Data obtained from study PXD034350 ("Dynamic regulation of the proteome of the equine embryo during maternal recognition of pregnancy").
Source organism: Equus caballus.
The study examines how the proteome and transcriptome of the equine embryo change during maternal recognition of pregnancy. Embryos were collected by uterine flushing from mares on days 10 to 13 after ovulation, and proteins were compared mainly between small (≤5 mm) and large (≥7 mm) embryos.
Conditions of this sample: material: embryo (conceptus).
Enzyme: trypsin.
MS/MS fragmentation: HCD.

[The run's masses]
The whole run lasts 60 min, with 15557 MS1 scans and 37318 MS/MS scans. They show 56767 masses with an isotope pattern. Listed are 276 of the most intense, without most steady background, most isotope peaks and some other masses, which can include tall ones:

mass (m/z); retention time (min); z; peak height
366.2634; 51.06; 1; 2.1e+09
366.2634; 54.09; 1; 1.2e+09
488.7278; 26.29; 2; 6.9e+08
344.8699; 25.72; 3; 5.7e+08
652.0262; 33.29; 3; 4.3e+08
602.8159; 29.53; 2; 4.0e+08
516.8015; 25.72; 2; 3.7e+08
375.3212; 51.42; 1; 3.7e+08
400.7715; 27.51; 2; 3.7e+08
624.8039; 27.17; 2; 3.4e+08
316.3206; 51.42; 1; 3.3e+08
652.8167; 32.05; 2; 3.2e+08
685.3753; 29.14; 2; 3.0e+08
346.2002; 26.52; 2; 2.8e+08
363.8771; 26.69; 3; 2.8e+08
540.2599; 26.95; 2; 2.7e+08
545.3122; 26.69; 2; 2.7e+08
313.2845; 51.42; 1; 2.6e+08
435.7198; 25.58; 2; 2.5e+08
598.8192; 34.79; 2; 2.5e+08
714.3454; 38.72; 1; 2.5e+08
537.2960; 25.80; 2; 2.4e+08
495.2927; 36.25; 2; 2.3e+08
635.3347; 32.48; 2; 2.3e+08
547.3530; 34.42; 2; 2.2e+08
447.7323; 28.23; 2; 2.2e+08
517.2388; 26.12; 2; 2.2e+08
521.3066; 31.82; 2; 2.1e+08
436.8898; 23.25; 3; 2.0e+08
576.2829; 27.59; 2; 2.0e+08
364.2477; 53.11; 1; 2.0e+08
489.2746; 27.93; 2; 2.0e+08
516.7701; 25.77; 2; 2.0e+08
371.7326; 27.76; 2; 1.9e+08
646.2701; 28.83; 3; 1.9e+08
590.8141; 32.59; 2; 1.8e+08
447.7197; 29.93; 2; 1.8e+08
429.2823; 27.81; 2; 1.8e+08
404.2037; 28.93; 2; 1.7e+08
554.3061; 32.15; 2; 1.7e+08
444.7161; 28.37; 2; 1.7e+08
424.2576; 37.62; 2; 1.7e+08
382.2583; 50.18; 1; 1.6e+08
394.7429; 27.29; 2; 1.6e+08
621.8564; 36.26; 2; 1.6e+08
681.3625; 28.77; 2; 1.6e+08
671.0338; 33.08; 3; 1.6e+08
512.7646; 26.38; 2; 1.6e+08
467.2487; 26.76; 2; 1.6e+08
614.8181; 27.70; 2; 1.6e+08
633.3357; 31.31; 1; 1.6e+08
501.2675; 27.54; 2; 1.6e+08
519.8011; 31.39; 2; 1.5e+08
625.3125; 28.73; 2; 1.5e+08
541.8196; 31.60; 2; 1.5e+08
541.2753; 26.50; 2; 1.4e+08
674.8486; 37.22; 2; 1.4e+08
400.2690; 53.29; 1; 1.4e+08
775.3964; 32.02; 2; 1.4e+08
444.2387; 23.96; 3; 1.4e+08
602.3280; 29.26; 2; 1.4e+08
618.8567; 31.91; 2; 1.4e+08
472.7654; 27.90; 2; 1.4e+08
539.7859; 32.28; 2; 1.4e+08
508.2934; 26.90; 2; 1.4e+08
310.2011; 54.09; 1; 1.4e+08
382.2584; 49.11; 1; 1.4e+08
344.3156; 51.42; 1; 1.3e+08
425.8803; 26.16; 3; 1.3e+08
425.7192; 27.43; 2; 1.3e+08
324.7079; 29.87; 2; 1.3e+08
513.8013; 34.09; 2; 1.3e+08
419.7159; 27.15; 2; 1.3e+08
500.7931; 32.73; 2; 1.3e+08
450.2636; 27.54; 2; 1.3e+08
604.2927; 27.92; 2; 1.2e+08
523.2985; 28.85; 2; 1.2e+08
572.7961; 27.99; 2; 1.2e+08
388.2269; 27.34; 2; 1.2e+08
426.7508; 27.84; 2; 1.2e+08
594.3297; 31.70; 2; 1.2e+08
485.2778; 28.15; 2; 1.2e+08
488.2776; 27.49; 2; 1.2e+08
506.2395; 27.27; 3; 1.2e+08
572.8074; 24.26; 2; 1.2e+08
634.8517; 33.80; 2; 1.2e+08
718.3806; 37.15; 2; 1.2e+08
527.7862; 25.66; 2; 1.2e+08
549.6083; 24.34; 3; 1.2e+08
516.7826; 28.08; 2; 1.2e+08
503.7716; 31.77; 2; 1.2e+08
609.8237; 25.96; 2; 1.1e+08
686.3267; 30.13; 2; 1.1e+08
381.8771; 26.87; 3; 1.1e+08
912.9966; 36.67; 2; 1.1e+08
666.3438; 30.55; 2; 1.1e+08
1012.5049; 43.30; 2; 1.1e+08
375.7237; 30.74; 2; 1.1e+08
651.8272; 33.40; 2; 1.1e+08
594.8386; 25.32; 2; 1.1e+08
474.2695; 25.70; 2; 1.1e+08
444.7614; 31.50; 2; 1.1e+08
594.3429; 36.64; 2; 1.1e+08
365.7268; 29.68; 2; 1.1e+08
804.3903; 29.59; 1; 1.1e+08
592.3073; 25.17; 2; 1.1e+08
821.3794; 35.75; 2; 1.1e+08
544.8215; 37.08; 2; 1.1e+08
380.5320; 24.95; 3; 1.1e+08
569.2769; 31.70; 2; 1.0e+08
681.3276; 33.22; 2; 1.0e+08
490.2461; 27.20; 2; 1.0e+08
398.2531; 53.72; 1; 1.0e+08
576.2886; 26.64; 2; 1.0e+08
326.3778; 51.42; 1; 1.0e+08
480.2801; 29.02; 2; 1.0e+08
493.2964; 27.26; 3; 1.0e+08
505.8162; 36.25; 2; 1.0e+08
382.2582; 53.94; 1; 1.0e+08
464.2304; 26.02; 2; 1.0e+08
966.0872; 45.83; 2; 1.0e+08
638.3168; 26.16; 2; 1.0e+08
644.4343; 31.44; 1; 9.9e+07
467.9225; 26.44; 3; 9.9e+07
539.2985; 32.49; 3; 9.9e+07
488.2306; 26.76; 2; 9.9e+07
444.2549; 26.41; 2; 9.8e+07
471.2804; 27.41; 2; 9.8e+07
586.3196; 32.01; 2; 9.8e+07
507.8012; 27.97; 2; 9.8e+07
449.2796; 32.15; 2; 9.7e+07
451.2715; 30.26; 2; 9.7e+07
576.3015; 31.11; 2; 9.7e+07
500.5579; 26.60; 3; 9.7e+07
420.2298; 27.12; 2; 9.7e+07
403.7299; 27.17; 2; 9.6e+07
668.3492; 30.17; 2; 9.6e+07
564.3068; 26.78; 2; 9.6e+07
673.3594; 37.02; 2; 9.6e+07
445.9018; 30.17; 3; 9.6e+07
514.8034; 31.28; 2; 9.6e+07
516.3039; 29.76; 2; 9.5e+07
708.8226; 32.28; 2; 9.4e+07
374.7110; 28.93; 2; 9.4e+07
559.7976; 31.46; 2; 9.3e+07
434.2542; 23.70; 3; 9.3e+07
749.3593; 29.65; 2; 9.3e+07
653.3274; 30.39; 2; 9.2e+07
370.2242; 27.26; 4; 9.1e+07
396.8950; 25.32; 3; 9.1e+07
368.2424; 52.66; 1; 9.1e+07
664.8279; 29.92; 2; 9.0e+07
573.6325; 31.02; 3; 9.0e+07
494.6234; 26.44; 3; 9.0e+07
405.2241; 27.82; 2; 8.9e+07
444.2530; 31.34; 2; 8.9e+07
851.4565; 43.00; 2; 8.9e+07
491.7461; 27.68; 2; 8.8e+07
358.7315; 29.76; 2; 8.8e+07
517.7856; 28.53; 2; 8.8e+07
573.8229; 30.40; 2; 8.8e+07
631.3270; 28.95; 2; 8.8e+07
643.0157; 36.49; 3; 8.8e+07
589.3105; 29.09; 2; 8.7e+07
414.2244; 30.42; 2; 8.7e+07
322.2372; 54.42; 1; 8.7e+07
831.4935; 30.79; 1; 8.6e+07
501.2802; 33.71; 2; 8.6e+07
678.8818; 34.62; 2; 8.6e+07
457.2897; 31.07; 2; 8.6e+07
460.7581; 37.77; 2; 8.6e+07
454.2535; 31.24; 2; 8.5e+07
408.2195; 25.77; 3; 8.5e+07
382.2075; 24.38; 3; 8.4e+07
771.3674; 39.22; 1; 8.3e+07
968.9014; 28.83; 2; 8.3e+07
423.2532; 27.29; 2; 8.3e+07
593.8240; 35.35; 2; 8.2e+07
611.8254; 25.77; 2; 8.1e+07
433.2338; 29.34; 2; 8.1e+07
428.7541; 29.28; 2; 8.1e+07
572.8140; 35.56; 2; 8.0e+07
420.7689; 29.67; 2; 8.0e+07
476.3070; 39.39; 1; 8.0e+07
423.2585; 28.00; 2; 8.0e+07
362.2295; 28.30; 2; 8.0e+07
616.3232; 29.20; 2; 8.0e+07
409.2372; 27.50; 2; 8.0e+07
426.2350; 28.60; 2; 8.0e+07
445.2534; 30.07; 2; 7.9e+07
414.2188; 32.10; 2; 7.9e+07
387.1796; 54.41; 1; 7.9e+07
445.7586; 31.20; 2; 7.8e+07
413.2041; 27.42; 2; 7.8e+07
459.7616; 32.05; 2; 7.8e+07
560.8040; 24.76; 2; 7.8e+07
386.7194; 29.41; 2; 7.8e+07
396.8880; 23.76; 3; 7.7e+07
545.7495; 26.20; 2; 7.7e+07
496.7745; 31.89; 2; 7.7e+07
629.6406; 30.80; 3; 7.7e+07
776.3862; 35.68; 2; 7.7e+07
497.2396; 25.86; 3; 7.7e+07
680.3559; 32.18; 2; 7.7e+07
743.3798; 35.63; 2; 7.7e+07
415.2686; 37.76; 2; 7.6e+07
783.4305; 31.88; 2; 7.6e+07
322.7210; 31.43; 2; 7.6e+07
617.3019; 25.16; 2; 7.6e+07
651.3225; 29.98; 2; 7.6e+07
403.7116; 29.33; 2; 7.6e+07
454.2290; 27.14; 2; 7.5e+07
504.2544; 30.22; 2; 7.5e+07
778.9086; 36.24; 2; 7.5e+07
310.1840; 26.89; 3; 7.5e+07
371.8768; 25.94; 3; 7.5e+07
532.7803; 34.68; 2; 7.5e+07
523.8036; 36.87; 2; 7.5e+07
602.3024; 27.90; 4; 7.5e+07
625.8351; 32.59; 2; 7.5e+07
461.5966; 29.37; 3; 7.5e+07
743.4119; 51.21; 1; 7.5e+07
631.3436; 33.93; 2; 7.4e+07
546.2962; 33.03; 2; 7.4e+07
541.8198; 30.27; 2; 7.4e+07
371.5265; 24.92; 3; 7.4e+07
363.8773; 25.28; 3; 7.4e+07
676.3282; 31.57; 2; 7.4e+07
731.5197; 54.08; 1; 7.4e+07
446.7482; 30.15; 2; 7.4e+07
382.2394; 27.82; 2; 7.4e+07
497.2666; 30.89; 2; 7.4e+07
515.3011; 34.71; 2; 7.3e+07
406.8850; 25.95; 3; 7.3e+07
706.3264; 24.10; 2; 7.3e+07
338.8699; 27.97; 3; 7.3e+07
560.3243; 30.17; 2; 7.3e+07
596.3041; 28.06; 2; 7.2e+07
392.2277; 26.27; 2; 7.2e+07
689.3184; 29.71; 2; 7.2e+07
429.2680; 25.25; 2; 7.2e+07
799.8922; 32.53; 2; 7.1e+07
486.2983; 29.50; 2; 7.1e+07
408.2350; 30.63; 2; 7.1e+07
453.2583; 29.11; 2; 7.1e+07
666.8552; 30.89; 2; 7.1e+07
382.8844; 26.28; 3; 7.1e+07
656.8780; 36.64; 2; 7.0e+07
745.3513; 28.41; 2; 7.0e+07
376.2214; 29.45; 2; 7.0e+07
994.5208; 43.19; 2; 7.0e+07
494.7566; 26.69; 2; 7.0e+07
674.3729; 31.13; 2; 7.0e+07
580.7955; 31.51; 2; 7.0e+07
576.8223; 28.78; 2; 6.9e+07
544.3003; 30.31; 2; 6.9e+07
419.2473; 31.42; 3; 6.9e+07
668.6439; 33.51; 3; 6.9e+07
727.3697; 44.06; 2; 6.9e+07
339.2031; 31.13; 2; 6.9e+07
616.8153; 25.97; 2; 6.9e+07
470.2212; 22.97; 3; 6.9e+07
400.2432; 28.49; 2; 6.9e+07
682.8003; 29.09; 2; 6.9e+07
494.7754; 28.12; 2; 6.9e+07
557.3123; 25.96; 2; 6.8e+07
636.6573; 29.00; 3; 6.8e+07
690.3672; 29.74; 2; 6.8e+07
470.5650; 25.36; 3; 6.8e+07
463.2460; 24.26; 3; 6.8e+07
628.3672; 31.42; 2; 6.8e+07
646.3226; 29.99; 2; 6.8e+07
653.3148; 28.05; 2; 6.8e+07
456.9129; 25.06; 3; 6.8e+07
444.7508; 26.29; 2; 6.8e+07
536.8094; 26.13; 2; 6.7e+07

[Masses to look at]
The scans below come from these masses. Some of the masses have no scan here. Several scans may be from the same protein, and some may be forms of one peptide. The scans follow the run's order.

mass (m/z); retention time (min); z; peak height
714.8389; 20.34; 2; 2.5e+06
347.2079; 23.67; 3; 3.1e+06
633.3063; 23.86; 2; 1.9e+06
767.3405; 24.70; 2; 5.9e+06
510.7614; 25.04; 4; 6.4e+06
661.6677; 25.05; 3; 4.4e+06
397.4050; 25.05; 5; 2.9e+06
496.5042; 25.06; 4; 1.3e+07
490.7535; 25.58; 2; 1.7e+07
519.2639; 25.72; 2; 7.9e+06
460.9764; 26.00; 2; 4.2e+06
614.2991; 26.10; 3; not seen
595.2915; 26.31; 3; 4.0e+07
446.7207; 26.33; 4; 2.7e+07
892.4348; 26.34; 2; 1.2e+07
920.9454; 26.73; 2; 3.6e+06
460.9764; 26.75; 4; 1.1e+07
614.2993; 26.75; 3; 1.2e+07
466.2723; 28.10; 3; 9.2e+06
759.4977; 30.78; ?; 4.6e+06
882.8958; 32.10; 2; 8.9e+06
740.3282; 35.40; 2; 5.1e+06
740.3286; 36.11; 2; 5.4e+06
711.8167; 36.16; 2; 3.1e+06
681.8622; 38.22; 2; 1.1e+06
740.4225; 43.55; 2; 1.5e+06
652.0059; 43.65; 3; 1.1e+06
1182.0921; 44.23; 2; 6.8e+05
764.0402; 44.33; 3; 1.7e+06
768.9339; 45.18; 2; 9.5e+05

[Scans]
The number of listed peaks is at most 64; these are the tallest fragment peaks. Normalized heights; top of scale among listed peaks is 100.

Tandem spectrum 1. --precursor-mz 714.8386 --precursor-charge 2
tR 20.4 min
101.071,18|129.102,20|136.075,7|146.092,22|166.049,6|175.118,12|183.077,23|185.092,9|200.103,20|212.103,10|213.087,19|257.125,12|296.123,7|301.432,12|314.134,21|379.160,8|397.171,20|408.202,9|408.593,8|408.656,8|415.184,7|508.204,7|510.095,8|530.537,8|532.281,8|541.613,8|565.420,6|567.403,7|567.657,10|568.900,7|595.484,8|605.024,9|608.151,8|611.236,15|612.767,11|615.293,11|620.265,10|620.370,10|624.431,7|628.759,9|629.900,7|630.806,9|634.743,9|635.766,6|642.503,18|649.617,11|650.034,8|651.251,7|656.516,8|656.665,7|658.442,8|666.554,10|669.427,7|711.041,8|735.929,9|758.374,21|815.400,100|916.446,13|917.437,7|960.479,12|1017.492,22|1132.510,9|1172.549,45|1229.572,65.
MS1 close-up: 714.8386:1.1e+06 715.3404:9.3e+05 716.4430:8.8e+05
What it could be: {"AQPDTTPE[Carbamidomethyl]GTQAR": "more likely than not, 70%", "anything else": "less likely, 30%"}
From: Sushi domain containing 2 (SUSD2, F6QE14), if the peptide is right
Fragment annotation:
- 175.118: y1
- 532.281: y5
- 815.400: y7
- 408.202: y7(2+)
- 916.446: y8
- 1017.492: y9
- 1132.510: y10
- 1229.572: y11
- 615.293: y11(2+)
- 200.103: b2
- 183.077: b2-NH3
- 296.123: PDT-H2O internal
- 314.134: PDT internal
- 415.184: PDTT internal
- 101.071: imm. Q

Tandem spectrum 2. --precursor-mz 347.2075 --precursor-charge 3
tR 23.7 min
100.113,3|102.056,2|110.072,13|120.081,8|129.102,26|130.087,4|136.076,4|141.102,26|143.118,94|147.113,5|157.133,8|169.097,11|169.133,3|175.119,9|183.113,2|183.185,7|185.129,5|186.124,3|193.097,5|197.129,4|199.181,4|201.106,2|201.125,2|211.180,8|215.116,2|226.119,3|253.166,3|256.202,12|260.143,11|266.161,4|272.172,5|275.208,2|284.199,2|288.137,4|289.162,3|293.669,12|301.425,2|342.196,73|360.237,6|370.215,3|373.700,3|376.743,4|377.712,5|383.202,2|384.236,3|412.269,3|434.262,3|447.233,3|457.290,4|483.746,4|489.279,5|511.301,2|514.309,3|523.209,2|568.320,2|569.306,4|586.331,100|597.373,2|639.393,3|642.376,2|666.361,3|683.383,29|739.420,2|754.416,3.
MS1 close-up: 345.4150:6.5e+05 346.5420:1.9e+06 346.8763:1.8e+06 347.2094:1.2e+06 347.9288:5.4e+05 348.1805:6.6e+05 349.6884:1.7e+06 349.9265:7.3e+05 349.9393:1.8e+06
What it could be: {"[Carbamyl]-MLLNLHKK": "about even, 40%", "anything else": "about even, 60%"}
From: 26S proteasome non-ATPase regulatory subunit 14 (PSMD14, A0A9L0TV28), if the peptide is right
Fragment annotation:
- 147.113: y1
- 275.208: y2
- 412.269: y3
- 639.393: y5
- 376.743: y6(2+)
- 288.137: b2
- 129.102: y1-H2O
- 130.087: y1-NH3
- 260.143: a2
- 110.072: imm. H

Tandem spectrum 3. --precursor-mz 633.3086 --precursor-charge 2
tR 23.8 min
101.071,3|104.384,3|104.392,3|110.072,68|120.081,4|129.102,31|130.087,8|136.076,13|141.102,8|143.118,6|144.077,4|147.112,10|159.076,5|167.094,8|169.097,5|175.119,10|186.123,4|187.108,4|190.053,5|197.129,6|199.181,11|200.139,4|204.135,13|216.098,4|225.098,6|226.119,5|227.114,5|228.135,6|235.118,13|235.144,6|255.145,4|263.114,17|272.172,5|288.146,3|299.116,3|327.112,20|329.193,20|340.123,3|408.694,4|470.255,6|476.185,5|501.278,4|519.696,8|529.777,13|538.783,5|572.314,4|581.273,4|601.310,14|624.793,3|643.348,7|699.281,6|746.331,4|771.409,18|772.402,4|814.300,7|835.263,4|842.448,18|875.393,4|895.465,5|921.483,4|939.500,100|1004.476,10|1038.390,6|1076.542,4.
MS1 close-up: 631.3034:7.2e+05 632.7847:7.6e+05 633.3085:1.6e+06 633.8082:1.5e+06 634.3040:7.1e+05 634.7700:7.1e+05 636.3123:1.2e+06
What it could be: {"[Acetyl]-M[Oxidation]HPAGAAAAGTPR": "almost certain, 99%"}
From: Protein YIF1 (YIF1B, A0A9L0SSM7)
Fragment annotation:
- 175.119: y1
- 272.172: y2
- 501.278: y5
- 572.314: y6
- 643.348: y7
- 771.409: y9
- 842.448: y10
- 939.500: y11
- 470.255: y11(2+)
- 538.783: y12(2+)
- 190.053: b1
- 327.112: b2
- 255.145: y2-NH3
- 921.483: y11-H2O
- 529.777: y12-H2O(2+)
- 263.114: b2-CH4SO
- 299.116: a2
- 601.310: precursor-CH4SO(2+)
- 624.793: precursor-NH3(2+)
- 141.102: PA-CO internal
- 159.076: GT internal
- 169.097: PA internal
- 226.119: PAG internal
- 235.118: HP internal
- 110.072: imm. H

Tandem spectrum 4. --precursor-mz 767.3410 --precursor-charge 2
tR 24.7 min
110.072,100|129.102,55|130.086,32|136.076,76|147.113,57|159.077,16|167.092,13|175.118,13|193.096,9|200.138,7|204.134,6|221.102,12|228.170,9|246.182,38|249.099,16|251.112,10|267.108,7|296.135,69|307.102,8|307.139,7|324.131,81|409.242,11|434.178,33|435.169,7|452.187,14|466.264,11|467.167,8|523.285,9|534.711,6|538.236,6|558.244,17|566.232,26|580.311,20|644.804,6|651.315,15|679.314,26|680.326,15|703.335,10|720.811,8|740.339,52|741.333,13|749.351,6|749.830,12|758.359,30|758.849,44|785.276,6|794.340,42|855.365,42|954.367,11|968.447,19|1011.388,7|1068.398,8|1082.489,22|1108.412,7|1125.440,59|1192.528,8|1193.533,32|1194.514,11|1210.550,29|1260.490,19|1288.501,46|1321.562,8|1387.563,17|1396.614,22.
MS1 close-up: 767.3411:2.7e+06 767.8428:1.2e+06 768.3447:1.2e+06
What it could be: {"HE[Carbamidomethyl]QNIDC[Carbamidomethyl]GGGYVK": "more likely than not, 80%", "H[Carbamidomethyl]EQNIDC[Carbamidomethyl]GGGYVK": "less likely, 5%"}
From: Calreticulin (A0A9L0RBQ7)
Fragment annotation under the best match:
- 147.113: y1
- 246.182: y2
- 409.242: y3
- 466.264: y4
- 523.285: y5
- 580.311: y6
- 740.339: y7
- 855.365: y8
- 968.447: y9
- 1082.489: y10
- 1210.550: y11
- 1396.614: y12
- 324.131: b2
- 452.187: b3
- 566.232: b4
- 679.314: b5
- 794.340: b6
- 954.367: b7
- 1011.388: b8
- 1068.398: b9
- 534.711: b9(2+)
- 1125.440: b10
- 1288.501: b11
- 1387.563: b12
- 129.102: y1-H2O
- 130.086: y1-NH3
- 228.170: y2-H2O
- 1192.528: y11-H2O
- 1193.533: y11-NH3
- 434.178: b3-H2O
- 435.169: b3-NH3
- 1108.412: b10-NH3
- 296.135: a2
- 538.236: a4
- 651.315: a5
- 110.072: imm. H
- 136.076: imm. Y

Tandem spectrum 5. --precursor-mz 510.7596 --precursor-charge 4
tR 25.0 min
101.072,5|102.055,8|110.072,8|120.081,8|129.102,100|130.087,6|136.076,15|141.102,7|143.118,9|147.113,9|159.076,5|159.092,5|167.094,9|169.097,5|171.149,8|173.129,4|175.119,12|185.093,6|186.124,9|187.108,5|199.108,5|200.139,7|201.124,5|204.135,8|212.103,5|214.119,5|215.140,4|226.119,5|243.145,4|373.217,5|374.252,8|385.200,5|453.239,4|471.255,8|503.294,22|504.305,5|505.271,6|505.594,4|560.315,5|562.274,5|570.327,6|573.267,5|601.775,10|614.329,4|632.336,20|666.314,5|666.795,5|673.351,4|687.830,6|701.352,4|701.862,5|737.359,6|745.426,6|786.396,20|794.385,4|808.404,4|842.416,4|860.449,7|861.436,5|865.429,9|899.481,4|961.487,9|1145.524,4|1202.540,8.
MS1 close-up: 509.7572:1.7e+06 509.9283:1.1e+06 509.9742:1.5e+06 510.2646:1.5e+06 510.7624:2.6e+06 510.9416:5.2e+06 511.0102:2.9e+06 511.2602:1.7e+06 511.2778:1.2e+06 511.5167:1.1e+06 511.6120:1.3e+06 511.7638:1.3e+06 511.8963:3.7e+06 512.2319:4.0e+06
What it could be: {"IKDPNAAKPEDWD[Carbamidomethyl]ERAK": "less likely, 20%", "IKDPNAAKPED[Carbamidomethyl]WDERAK": "less likely, 5%", "anything else": "more likely than not, 75%"}
From: Calreticulin (A0A9L0RBQ7), if the peptide is right
Fragment annotation under the best match:
- 147.113: y1
- 374.252: y3
- 503.294: y4
- 861.436: y6
- 1202.540: y9
- 601.775: y9(2+)
- 701.352: y11(2+)
- 842.416: y14(2+)
- 129.102: y1-H2O
- 130.087: y1-NH3
- 200.139: y2-H2O
- 201.124: y2-NH3
- 243.145: y4-H2O(2+)
- 102.055: imm. E
- 159.092: imm. W

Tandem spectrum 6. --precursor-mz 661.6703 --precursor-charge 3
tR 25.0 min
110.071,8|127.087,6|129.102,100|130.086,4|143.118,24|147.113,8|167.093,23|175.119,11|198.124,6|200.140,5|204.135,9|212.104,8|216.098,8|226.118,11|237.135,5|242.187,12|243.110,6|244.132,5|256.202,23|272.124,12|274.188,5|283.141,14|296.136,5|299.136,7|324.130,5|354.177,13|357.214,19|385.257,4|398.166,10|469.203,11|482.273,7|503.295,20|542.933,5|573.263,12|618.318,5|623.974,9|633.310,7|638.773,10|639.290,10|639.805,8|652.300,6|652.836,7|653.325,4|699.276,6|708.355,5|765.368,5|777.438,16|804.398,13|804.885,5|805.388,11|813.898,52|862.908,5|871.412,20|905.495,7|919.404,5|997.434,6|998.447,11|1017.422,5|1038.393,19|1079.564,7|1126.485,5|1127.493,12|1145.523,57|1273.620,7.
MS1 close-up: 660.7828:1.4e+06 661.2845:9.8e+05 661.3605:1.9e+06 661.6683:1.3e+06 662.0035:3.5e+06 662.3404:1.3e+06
What it could be: {"IKDPNAAKPEDWDERAK": "almost certain, 99%"}
From: Calreticulin (A0A9L0RBQ7)
Fragment annotation:
- 147.113: y1
- 503.295: y4
- 618.318: y5
- 804.398: y6
- 1145.523: y9
- 573.263: y9(2+)
- 1273.620: y10
- 708.355: y12(2+)
- 765.368: y13(2+)
- 813.898: y14(2+)
- 542.933: y14(3+)
- 871.412: y15(2+)
- 623.974: y16(3+)
- 242.187: b2
- 357.214: b3
- 129.102: y1-H2O
- 130.086: y1-NH3
- 200.140: y2-H2O
- 804.885: y14-H2O(2+)
- 283.141: PNA internal
- 354.177: PNAA internal
- 398.166: DPNA internal
- 482.273: PNAAK internal

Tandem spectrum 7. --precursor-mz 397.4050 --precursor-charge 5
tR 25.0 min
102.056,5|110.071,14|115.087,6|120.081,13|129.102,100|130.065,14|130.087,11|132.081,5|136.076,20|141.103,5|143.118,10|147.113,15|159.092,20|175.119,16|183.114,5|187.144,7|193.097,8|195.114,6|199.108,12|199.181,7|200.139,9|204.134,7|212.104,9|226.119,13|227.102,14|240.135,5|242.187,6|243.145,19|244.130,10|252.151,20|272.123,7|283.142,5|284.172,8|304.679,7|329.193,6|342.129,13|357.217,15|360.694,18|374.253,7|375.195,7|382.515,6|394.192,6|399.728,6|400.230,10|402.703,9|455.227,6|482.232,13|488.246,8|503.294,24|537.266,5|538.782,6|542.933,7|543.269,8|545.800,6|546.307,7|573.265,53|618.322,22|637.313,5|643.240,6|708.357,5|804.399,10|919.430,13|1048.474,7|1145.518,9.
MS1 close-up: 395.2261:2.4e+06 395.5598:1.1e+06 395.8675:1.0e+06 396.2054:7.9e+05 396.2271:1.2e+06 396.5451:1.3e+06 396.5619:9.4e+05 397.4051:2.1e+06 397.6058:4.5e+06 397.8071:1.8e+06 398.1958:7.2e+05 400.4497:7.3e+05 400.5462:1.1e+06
The same neutral mass as scan 6, at another charge and at about the same time. The peaks in common include scan 6's y1, y4, y5, y6, y9, y9(2+), y12(2+) and y14(3+).
What it could be: {"IKDPNAAKPEDWDERAK": "almost certain, 99%"}
From: Calreticulin (A0A9L0RBQ7)
Fragment annotation:
- 147.113: y1
- 374.253: y3
- 503.294: y4
- 252.151: y4(2+)
- 618.322: y5
- 804.399: y6
- 402.703: y6(2+)
- 919.430: y7
- 1048.474: y8
- 1145.518: y9
- 573.265: y9(2+)
- 382.515: y9(3+)
- 637.313: y10(2+)
- 708.357: y12(2+)
- 542.933: y14(3+)
- 242.187: b2
- 357.217: b3
- 129.102: y1-H2O
- 130.087: y1-NH3
- 200.139: y2-H2O
- 243.145: y4-H2O(2+)
- 394.192: y6-NH3(2+)
- 283.142: PNA internal
- 342.129: PED internal
- 455.227: KDPN internal
- 643.240: PEDWD internal
- 102.056: imm. E
- 159.092: imm. W
- 543.269: y14(3+) iso1

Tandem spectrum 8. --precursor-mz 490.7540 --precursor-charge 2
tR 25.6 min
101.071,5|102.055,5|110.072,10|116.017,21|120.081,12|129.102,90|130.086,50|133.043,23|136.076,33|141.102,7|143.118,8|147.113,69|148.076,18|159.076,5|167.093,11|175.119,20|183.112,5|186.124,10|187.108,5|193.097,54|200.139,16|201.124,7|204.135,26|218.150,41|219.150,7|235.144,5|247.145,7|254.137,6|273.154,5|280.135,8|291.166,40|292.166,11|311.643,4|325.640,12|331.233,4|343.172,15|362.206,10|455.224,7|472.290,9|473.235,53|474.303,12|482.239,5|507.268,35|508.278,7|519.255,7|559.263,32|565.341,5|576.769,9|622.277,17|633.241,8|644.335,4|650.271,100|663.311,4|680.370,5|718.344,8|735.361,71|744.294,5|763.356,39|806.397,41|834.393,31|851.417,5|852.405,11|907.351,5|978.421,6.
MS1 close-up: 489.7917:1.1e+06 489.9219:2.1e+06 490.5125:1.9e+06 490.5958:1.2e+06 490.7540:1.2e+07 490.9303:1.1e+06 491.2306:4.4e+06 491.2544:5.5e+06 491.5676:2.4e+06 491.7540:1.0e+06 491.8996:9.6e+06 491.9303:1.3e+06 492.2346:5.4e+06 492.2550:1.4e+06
What it could be: {"RGEFC[Carbamidomethyl]IAK": "highly likely, 95%"}
From: Staphylococcal nuclease domain-containing protein (SND1, F6PZ47)
Fragment annotation:
- 147.113: y1
- 218.150: y2
- 331.233: y3
- 343.172: b3
- 650.271: b5
- 325.640: b5(2+)
- 763.356: b6
- 834.393: b7
- 129.102: y1-H2O
- 130.086: y1-NH3
- 200.139: y2-H2O
- 201.124: y2-NH3
- 633.241: b5-NH3
- 622.277: a5
- 735.361: a6
- 806.397: a7
- 482.239: precursor-NH3(2+)
- 102.055: imm. E
- 120.081: imm. F
- 133.043: imm. C(cam)

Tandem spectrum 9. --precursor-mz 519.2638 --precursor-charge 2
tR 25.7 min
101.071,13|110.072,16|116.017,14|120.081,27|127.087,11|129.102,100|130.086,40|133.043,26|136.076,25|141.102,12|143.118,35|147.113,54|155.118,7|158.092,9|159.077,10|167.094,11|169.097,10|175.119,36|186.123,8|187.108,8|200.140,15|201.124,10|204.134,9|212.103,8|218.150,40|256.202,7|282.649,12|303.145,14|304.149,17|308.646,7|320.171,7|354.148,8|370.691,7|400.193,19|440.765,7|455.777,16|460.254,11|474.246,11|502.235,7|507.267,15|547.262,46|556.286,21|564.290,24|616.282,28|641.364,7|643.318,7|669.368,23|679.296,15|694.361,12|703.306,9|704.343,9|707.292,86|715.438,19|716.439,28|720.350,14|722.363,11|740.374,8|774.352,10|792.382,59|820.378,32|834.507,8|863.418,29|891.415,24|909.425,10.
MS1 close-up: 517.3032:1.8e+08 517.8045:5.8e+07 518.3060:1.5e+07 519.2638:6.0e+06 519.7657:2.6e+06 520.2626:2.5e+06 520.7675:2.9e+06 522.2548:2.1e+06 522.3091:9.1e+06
What it could be: {"[Carbamidomethyl]-RGEFC[Carbamidomethyl]IAK": "about even, 45%", "RGE[Carbamidomethyl]FC[Carbamidomethyl]IAK": "less likely, 25%", "anything else": "less likely, 30%"}
From: Staphylococcal nuclease domain-containing protein (SND1, F6PZ47), if the peptide is right
Fragment annotation under the best match:
- 147.113: y1
- 218.150: y2
- 400.193: b3
- 547.262: b4
- 707.292: b5
- 354.148: b5(2+)
- 820.378: b6
- 891.415: b7
- 129.102: y1-H2O
- 130.086: y1-NH3
- 200.140: y2-H2O
- 201.124: y2-NH3
- 679.296: a5
- 792.382: a6
- 863.418: a7
- 120.081: imm. F
- 133.043: imm. C(cam)

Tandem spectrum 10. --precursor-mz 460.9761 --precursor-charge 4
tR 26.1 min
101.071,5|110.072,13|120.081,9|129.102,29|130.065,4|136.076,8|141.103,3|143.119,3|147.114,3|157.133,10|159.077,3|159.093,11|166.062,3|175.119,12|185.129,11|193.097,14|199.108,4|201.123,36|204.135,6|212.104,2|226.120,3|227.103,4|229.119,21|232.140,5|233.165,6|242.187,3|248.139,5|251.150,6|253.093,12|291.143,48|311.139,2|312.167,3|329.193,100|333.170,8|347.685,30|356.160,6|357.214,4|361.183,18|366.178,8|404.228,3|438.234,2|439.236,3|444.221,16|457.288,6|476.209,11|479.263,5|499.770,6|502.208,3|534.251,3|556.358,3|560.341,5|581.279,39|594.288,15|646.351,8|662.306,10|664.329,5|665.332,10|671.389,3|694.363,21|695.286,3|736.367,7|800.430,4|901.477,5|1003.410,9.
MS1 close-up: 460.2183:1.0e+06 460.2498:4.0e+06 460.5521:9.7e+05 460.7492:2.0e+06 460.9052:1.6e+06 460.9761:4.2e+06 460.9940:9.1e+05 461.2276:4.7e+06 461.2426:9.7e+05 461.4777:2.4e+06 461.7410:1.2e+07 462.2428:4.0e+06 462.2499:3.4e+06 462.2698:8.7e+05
What it could be: {"IKDPNAAKPEDWDE[Carbamidomethyl]R": "about even, 40%", "anything else": "about even, 60%"}
From: Calreticulin (A0A9L0RBQ7), if the peptide is right
Fragment annotation:
- 175.119: y1
- 361.183: y2
- 476.209: y3
- 1003.410: y7
- 502.208: y7(2+)
- 242.187: b2
- 357.214: b3
- 159.093: imm. W

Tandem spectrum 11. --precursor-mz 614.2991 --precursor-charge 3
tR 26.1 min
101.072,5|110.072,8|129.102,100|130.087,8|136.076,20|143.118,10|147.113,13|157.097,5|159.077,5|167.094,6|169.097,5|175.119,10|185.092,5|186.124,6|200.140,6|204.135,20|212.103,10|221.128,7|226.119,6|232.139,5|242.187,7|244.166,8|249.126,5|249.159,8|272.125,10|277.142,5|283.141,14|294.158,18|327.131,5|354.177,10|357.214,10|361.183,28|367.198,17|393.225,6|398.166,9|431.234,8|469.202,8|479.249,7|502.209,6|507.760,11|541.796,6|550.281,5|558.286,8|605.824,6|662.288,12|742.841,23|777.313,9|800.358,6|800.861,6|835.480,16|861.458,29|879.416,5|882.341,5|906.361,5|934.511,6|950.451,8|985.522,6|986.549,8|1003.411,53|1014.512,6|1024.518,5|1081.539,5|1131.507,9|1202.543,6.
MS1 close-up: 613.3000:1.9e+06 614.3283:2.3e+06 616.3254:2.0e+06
Relative to scan 7, the neutral mass is about 142.11 Da lighter. Recurring here: scan 7's b2 and b3. Moved by the same mass: scan 7's y4 to 361.183 (y2 here), y6 to 662.288 (y4 here), y7 to 777.313 (y5 here), y8 to 906.361 (y6 here), y9 to 1003.411 (y7 here).
What it could be: {"IKDPNAAKPEDWDE[Carbamidomethyl]R": "more likely than not, 75%", "anything else": "less likely, 25%"}
From: Calreticulin (A0A9L0RBQ7), if the peptide is right
Fragment annotation:
- 175.119: y1
- 361.183: y2
- 662.288: y4
- 777.313: y5
- 906.361: y6
- 1003.411: y7
- 502.209: y7(2+)
- 1131.507: y8
- 1202.543: y9
- 742.841: y12(2+)
- 800.358: y13(2+)
- 242.187: b2
- 357.214: b3
- 283.141: PNA internal
- 327.131: DPN internal
- 354.177: PNAA internal
- 398.166: DPNA internal
- 800.861: y13(2+) iso1

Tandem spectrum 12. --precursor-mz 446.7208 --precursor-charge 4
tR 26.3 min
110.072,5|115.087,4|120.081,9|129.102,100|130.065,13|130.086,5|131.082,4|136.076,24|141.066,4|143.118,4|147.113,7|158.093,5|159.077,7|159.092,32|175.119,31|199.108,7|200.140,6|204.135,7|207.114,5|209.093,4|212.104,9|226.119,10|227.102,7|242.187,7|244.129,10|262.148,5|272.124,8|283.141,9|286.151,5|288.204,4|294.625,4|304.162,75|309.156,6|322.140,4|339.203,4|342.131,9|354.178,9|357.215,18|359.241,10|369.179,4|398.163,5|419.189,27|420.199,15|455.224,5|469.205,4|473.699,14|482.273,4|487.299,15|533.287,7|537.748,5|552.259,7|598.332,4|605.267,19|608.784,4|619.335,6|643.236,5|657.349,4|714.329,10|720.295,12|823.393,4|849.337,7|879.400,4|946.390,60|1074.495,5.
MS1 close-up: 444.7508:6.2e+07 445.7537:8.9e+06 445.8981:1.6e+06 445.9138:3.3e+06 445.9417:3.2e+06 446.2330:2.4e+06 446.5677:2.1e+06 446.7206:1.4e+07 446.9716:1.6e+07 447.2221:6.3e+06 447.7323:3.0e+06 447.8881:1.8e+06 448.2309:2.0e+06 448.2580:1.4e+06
Relative to scan 7, the neutral mass is about 199.13 Da lighter. Shared peaks include that scan's b2 and b3. Moved by the same mass: that scan's y3 to 175.119 (y1 here), y4 to 304.162 (y2 here), y5 to 419.189 (y3 here), y6 to 605.267 (y4 here), y7 to 720.295 (y5 here).
What it could be: {"IKDPNAAKPEDWDER": "almost certain, 99%"}
From: Calreticulin (A0A9L0RBQ7)
Fragment annotation:
- 175.119: y1
- 304.162: y2
- 419.189: y3
- 605.267: y4
- 720.295: y5
- 849.337: y6
- 946.390: y7
- 473.699: y7(2+)
- 1074.495: y8
- 537.748: y8(2+)
- 608.784: y10(2+)
- 714.329: y12(2+)
- 242.187: b2
- 357.215: b3
- 158.093: y1-NH3
- 286.151: y2-H2O
- 294.625: y4-NH3(2+)
- 339.203: b3-H2O
- 199.108: PE-CO internal
- 200.140: AK internal
- 209.093: PE-H2O internal
- 212.104: PN internal
- 227.102: PE internal
- 244.129: KD internal
- 283.141: PNA internal
- 342.131: PED internal
- 354.178: PNAA internal
- 455.224: KDPN internal
- 482.273: PNAAK internal
- 643.236: PEDWD internal
- 159.092: imm. W

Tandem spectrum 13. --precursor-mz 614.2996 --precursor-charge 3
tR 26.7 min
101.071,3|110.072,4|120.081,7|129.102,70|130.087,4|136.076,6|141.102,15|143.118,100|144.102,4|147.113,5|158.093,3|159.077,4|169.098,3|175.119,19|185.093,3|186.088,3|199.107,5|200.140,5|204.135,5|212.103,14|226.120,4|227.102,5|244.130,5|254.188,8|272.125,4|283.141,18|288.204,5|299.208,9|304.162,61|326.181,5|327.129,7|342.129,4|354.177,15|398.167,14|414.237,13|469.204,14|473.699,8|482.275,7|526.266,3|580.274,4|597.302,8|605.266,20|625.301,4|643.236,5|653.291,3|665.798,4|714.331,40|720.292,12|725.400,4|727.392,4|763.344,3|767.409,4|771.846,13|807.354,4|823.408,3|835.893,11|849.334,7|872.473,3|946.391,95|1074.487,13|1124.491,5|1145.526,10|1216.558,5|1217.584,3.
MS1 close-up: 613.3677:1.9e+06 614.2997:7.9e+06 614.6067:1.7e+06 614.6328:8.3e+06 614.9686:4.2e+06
Relative to scan 12, the neutral mass is about 57.02 Da heavier. The peaks in common include that scan's y2, y4, y5, y6, y7, y7(2+), y8 and y12(2+). Moved by the same mass: scan 12's b2 to 299.208, b3 to 414.237.
What it could be: {"[Carbamidomethyl]-IKDPNAAKPEDWDER": "highly likely, 85%", "anything else": "less likely, 15%"}
From: Calreticulin (A0A9L0RBQ7)
Fragment annotation:
- 175.119: y1
- 304.162: y2
- 605.266: y4
- 720.292: y5
- 849.334: y6
- 946.391: y7
- 473.699: y7(2+)
- 1074.487: y8
- 1145.526: y9
- 1216.558: y10
- 665.798: y11(2+)
- 714.331: y12(2+)
- 771.846: y13(2+)
- 835.893: y14(2+)
- 299.208: b2
- 414.237: b3
- 767.409: b7
- 158.093: y1-NH3
- 141.102: b2-H2O(2+)
- 199.107: b3-NH3(2+)
- 143.118: a1
- 186.088: NA internal
- 200.140: AK internal
- 212.103: PN internal
- 227.102: PE internal
- 244.130: KD internal
- 283.141: PNA internal
- 327.129: DPN internal
- 342.129: PED internal
- 354.177: PNAA internal
- 398.167: DPNA internal
- 482.275: PNAAK internal
- 643.236: PEDWD internal

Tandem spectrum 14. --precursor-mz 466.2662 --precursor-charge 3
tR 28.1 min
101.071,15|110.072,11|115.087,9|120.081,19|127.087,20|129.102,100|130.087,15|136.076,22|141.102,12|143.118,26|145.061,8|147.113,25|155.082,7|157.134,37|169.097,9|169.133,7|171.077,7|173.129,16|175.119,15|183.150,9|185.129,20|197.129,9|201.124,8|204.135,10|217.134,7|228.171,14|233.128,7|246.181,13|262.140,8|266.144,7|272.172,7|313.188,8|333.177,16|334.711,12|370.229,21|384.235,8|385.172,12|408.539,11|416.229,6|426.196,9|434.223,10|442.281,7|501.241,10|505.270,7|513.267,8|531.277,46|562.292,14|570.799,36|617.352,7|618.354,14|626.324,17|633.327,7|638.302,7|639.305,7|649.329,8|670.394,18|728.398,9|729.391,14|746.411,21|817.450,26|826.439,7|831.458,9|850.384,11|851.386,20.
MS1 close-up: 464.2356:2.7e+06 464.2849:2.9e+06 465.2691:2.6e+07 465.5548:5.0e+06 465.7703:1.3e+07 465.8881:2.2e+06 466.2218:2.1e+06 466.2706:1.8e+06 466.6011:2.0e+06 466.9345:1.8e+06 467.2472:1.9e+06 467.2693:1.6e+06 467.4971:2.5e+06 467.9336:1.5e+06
What it could be: {"APLKPYPVPTADK": "almost certain, 99%"}
From: Isoleucine--tRNA ligase, cytoplasmic (IARS1, A0A5F5PJ23)
Fragment annotation:
- 147.113: y1
- 262.140: y2
- 333.177: y3
- 434.223: y4
- 531.277: y5
- 266.144: y5(2+)
- 169.097: b2
- 670.394: b6
- 129.102: y1-H2O
- 130.087: y1-NH3
- 513.267: y5-H2O
- 197.129: b4-NH3(2+)
- 141.102: a2
- 385.172: PTAD internal
- 136.076: imm. Y

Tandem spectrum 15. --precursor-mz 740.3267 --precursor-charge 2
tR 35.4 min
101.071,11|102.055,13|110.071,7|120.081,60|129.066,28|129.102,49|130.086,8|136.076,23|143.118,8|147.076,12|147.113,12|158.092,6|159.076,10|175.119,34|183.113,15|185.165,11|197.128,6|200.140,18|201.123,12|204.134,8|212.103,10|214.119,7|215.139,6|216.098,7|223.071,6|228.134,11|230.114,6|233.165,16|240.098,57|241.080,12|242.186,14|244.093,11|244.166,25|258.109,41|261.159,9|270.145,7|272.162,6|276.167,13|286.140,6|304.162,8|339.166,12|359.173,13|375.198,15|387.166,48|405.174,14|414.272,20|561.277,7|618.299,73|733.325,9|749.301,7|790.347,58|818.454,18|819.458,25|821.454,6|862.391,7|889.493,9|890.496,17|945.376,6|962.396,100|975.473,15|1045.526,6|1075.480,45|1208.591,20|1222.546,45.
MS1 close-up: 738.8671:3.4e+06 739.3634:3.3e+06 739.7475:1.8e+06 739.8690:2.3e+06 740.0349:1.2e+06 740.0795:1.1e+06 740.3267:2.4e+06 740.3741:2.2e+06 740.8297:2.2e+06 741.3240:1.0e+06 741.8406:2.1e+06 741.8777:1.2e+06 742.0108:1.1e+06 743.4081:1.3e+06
What it could be: {"EQFLD[Carbamidomethyl]GDGWAER": "more likely than not, 75%", "anything else": "less likely, 25%"}
From: Calreticulin (A0A9L0RBQ7), if the peptide is right
Fragment annotation:
- 175.119: y1
- 304.162: y2
- 375.198: y3
- 561.277: y4
- 618.299: y5
- 733.325: y6
- 790.347: y7
- 962.396: y8
- 1075.480: y9
- 1222.546: y10
- 258.109: b2
- 405.174: b3
- 158.092: y1-NH3
- 945.376: y8-NH3
- 240.098: b2-H2O
- 241.080: b2-NH3
- 387.166: b3-H2O
- 102.055: a1
- 230.114: a2
- 233.165: FL-CO internal
- 261.159: FL internal
- 286.140: LD[Carbamidomethyl] internal
- 101.071: imm. Q
- 120.081: imm. F

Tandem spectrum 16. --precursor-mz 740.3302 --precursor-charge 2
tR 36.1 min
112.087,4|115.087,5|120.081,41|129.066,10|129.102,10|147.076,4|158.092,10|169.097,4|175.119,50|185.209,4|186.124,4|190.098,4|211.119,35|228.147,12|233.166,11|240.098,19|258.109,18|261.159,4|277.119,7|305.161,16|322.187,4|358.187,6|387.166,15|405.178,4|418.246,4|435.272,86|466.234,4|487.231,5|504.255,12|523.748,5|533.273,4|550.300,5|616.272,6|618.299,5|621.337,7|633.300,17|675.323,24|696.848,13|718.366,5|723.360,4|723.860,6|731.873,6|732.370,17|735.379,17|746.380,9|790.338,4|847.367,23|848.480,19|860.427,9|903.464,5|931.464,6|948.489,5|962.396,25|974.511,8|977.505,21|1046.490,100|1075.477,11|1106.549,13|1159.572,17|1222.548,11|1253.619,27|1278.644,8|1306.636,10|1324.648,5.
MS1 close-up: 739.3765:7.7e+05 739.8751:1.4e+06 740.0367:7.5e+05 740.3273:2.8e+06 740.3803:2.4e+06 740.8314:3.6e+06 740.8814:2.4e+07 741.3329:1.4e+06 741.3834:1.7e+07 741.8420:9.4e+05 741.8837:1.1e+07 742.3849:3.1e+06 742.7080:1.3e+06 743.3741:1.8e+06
What it could be: {"EQFLDGDGWAE[Carbamidomethyl]R": "more likely than not, 70%", "anything else": "less likely, 30%"}
From: Calreticulin (A0A9L0RBQ7), if the peptide is right
Fragment annotation:
- 175.119: y1
- 618.299: y4
- 675.323: y5
- 790.338: y6
- 847.367: y7
- 962.396: y8
- 1075.477: y9
- 1222.548: y10
- 258.109: b2
- 405.178: b3
- 158.092: y1-NH3
- 240.098: b2-H2O
- 387.166: b3-H2O
- 112.087: imm. R-NH3
- 120.081: imm. F

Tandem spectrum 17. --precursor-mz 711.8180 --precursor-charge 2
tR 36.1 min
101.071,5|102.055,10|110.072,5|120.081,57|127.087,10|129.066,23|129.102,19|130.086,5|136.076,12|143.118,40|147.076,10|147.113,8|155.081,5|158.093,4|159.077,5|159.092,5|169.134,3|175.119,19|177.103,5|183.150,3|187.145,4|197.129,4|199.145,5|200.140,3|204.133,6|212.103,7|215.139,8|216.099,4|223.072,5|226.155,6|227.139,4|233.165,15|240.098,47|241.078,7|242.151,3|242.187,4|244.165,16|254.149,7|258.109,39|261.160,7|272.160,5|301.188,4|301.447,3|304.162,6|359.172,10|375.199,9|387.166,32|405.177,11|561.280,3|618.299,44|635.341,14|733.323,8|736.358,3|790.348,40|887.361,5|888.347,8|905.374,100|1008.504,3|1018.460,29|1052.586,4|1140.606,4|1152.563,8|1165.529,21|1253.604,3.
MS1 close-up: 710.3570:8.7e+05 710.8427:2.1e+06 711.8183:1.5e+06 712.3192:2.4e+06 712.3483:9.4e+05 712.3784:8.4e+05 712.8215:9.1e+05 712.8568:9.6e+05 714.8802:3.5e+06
What it could be: {"EQFLDGDGWAER": "almost certain, 99%"}
From: Calreticulin (A0A9L0RBQ7)
Fragment annotation:
- 175.119: y1
- 304.162: y2
- 375.199: y3
- 561.280: y4
- 618.299: y5
- 733.323: y6
- 790.348: y7
- 905.374: y8
- 1018.460: y9
- 1165.529: y10
- 258.109: b2
- 405.177: b3
- 158.093: y1-NH3
- 887.361: y8-H2O
- 888.347: y8-NH3
- 240.098: b2-H2O
- 387.166: b3-H2O
- 102.055: a1
- 233.165: FL-CO internal
- 261.160: FL internal
- 101.071: imm. Q
- 120.081: imm. F
- 159.092: imm. W

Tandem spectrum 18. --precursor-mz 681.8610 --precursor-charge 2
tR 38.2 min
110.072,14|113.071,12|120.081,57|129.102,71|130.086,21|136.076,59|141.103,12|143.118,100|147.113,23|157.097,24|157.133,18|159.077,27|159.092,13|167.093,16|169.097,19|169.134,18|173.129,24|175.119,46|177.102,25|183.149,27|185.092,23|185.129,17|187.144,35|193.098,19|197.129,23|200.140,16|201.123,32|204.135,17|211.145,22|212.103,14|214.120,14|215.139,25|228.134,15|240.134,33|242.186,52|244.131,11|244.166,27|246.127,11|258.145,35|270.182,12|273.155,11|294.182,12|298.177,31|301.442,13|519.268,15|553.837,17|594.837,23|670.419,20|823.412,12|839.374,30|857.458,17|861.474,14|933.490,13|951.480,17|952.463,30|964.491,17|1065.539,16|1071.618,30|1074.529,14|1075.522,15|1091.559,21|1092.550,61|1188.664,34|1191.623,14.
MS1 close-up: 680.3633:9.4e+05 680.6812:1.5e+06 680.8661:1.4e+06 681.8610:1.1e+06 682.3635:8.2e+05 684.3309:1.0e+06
What it could be: {"SPLLITEEDAFK": "almost certain, 99%"}
From: Switch-associated protein 70 (SWAP70, A0A9L0S1X4)
Fragment annotation:
- 147.113: y1
- 294.182: y2
- 839.374: y7
- 952.463: y8
- 1065.539: y9
- 185.092: b2
- 298.177: b3
- 129.102: y1-H2O
- 130.086: y1-NH3
- 157.097: a2
- 270.182: a3
- 120.081: imm. F

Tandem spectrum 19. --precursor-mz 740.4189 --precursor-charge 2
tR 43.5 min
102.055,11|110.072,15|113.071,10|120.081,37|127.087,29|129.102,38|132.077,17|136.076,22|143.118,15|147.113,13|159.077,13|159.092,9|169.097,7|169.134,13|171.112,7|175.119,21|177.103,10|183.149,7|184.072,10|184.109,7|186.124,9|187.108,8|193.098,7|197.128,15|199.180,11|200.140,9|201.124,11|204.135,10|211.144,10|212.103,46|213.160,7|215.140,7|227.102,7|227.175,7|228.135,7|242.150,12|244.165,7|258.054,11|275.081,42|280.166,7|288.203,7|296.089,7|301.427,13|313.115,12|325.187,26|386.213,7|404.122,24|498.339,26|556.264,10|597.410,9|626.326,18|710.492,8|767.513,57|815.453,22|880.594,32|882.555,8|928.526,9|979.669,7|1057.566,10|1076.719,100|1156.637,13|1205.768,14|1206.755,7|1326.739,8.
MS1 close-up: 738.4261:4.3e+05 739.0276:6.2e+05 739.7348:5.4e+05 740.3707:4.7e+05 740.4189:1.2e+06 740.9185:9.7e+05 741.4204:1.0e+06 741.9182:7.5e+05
What it could be: {"NC[Carbamidomethyl]EPVIGLVPILR": "almost certain, 99%"}
From: Small ribosomal subunit protein uS7m (MRPS7, F6XZF2)
Fragment annotation:
- 175.119: y1
- 288.203: y2
- 498.339: y4
- 597.410: y5
- 710.492: y6
- 767.513: y7
- 880.594: y8
- 979.669: y9
- 1076.719: y10
- 1205.768: y11
- 275.081: b2
- 404.122: b3
- 258.054: b2-NH3
- 102.055: imm. E

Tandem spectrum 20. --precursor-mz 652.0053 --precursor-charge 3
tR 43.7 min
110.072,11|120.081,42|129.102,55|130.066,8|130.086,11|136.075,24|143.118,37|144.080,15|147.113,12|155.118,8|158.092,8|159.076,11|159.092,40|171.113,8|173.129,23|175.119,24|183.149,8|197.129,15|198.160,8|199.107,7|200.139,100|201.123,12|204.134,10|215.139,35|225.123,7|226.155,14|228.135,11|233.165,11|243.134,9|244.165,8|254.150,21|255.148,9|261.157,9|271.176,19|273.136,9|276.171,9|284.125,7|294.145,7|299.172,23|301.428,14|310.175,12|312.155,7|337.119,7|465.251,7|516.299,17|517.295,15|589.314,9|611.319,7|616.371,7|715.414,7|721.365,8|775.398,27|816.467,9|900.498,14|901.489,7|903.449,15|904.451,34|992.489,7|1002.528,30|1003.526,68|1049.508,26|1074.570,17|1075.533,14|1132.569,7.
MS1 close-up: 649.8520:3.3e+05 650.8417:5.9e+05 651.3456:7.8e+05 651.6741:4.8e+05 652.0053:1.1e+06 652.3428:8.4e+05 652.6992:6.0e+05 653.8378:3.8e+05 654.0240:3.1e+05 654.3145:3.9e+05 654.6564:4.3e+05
What it could be: no peptide assigned

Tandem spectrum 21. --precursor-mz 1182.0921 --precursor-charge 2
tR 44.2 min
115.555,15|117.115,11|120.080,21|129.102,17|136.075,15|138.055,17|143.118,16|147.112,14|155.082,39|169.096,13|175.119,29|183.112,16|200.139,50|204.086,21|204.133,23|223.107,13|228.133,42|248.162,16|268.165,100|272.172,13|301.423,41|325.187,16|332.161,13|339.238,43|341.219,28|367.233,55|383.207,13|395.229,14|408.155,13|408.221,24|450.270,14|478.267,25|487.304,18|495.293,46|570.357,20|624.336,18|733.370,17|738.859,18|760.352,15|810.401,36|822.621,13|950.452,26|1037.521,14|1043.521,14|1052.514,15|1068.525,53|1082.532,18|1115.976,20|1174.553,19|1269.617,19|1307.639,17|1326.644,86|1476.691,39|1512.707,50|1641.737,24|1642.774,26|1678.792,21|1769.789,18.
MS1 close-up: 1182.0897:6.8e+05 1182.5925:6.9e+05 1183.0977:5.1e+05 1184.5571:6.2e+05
What it could be: {"NLPGLVQEGEPFSEE[Carbamidomethyl]ATLFTK": "less likely, 35%", "NLPGLVQEGEPFSE[Carbamidomethyl]EATLFTK": "less likely, 35%", "anything else": "less likely, 30%"}
From: Staphylococcal nuclease domain-containing protein (SND1, F6PZ47), if the peptide is right
Fragment annotation under the best match:
- 147.112: y1
- 248.162: y2
- 395.229: y3
- 1082.532: y9
- 1326.644: y11
- 1512.707: y13
- 1641.737: y14
- 1769.789: y15
- 1068.525: y19(2+)
- 228.133: b2
- 325.187: b3
- 495.293: b5
- 1037.521: b10
- 129.102: y1-H2O
- 478.267: b5-NH3
- 200.139: a2
- 268.165: LPG internal
- 332.161: PFS internal
- 341.219: LVQ internal
- 367.233: PGLV internal
- 624.336: PGLVQE internal
- 120.080: imm. F

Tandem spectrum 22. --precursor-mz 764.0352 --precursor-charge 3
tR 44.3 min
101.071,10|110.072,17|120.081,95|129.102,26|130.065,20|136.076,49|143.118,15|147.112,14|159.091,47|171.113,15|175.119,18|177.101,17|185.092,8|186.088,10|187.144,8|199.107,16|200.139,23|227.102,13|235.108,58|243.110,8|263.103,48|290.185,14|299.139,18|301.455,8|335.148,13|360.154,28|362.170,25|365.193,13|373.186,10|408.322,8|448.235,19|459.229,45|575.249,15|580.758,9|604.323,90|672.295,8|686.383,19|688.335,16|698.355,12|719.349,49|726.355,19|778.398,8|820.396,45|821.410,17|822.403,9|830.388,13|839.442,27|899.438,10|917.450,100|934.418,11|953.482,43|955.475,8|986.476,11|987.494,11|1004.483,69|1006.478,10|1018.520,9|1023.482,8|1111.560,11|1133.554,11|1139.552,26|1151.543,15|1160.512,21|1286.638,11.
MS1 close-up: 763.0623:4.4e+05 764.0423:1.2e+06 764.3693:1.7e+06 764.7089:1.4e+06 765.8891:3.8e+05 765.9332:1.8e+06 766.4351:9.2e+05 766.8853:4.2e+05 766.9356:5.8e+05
What it could be: {"DFVVQHLNWFSPTDGVIC[Carbamidomethyl]R": "highly likely, 90%"}
From: Sushi domain containing 2 (SUSD2, F6QE14)
Fragment annotation:
- 175.119: y1
- 335.148: y2
- 448.235: y3
- 604.323: y5
- 719.349: y6
- 820.396: y7
- 917.450: y8
- 459.229: y8(2+)
- 1004.483: y9
- 1151.543: y10
- 263.103: b2
- 362.170: b3
- 726.355: b6
- 839.442: b7
- 953.482: b8
- 1139.552: b9
- 1286.638: b10
- 899.438: y8-H2O
- 986.476: y9-H2O
- 235.108: a2
- 1111.560: a9
- 171.113: PT-CO internal
- 185.092: SP internal
- 199.107: PT internal
- 365.193: VQH internal
- 101.071: imm. Q
- 110.072: imm. H
- 120.081: imm. F
- 159.091: imm. W

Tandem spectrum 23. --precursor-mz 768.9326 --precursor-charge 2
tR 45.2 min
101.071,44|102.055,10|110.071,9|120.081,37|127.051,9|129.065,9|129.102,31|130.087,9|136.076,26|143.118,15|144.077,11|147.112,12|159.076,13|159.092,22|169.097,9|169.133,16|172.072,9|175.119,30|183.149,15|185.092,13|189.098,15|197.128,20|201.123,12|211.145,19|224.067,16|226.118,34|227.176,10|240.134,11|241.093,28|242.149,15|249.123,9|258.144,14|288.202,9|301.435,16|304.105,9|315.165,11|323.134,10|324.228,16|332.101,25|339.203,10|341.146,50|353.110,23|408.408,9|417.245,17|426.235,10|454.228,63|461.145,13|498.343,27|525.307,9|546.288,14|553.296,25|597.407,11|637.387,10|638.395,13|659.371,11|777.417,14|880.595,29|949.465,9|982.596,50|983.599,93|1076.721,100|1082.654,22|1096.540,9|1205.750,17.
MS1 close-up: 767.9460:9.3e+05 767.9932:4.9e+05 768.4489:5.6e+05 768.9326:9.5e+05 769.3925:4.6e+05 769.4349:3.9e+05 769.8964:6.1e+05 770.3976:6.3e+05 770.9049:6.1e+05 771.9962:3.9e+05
Relative to scan 19, the neutral mass is about 57.03 Da heavier. Recurring here: that scan's y1, y2, y4, y5, y8, y10 and y11. Moved by the same mass: scan 19's b2 to 332.101, b3 to 461.145.
What it could be: {"[Carbamidomethyl]-NC[Carbamidomethyl]EPVIGLVPILR": "highly likely, 90%"}
From: Small ribosomal subunit protein uS7m (MRPS7, F6XZF2)
Fragment annotation:
- 175.119: y1
- 288.202: y2
- 498.343: y4
- 597.407: y5
- 880.595: y8
- 1076.721: y10
- 1205.750: y11
- 172.072: b1
- 332.101: b2
- 461.145: b3
- 144.077: a1
- 304.105: a2
- 324.228: PIL internal
- 102.055: imm. E

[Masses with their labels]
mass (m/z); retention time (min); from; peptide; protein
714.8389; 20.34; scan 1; AQPDTTPE[Carbamidomethyl]GTQAR (uncertain); SUSD2, if the peptide is right
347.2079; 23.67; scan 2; [Carbamyl]-MLLNLHKK (only a guess); PSMD14, if the peptide is right
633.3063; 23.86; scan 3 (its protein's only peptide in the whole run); [Acetyl]-M[Oxidation]HPAGAAAAGTPR; YIF1B (rests on one peptide)
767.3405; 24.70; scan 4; HE[Carbamidomethyl]QNIDC[Carbamidomethyl]GGGYVK (site uncertain); Calreticulin (A0A9L0RBQ7)
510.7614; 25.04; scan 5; IKDPNAAKPEDWD[Carbamidomethyl]ERAK (only a guess); Calreticulin (A0A9L0RBQ7), if the peptide is right
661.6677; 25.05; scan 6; IKDPNAAKPEDWDERAK; Calreticulin (A0A9L0RBQ7)
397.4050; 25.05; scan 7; IKDPNAAKPEDWDERAK; Calreticulin (A0A9L0RBQ7)
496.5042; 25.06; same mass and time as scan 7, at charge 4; IKDPNAAKPEDWDERAK; Calreticulin (A0A9L0RBQ7)
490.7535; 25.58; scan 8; RGEFC[Carbamidomethyl]IAK; SND1
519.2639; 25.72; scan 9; [Carbamidomethyl]-RGEFC[Carbamidomethyl]IAK (only a guess); SND1, if the peptide is right
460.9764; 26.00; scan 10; IKDPNAAKPEDWDE[Carbamidomethyl]R (only a guess); Calreticulin (A0A9L0RBQ7), if the peptide is right
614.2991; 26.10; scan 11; IKDPNAAKPEDWDE[Carbamidomethyl]R (uncertain); Calreticulin (A0A9L0RBQ7), if the peptide is right
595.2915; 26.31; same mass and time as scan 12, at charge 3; IKDPNAAKPEDWDER; Calreticulin (A0A9L0RBQ7)
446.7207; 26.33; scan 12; IKDPNAAKPEDWDER; Calreticulin (A0A9L0RBQ7)
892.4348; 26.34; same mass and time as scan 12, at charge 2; IKDPNAAKPEDWDER; Calreticulin (A0A9L0RBQ7)
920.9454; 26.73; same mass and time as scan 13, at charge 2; [Carbamidomethyl]-IKDPNAAKPEDWDER; Calreticulin (A0A9L0RBQ7)
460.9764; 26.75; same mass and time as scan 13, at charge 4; [Carbamidomethyl]-IKDPNAAKPEDWDER; Calreticulin (A0A9L0RBQ7)
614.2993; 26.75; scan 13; [Carbamidomethyl]-IKDPNAAKPEDWDER; Calreticulin (A0A9L0RBQ7)
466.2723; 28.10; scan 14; APLKPYPVPTADK; IARS1
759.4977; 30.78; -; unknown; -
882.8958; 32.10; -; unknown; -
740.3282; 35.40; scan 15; EQFLD[Carbamidomethyl]GDGWAER (uncertain); Calreticulin (A0A9L0RBQ7), if the peptide is right
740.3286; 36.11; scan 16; EQFLDGDGWAE[Carbamidomethyl]R (uncertain); Calreticulin (A0A9L0RBQ7), if the peptide is right
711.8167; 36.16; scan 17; EQFLDGDGWAER; Calreticulin (A0A9L0RBQ7)
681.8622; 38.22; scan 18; SPLLITEEDAFK; SWAP70
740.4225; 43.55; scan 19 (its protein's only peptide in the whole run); NC[Carbamidomethyl]EPVIGLVPILR; MRPS7 (rests on one peptide)
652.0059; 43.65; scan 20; unknown; -
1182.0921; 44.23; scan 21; NLPGLVQEGEPFSEE[Carbamidomethyl]ATLFTK (only a guess); SND1, if the peptide is right
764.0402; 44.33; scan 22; DFVVQHLNWFSPTDGVIC[Carbamidomethyl]R; SUSD2
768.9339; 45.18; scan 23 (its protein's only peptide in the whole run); [Carbamidomethyl]-NC[Carbamidomethyl]EPVIGLVPILR; MRPS7 (rests on one peptide)

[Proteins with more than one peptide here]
- Scans 4, 6, 7, 12, 13 and 17: 4 peptides of Calreticulin (A0A9L0RBQ7). These scans cover residues 25-36, 99-111 and 208-224 of its 412 residues. Scans 5, 10, 11, 15 and 16 may belong here too.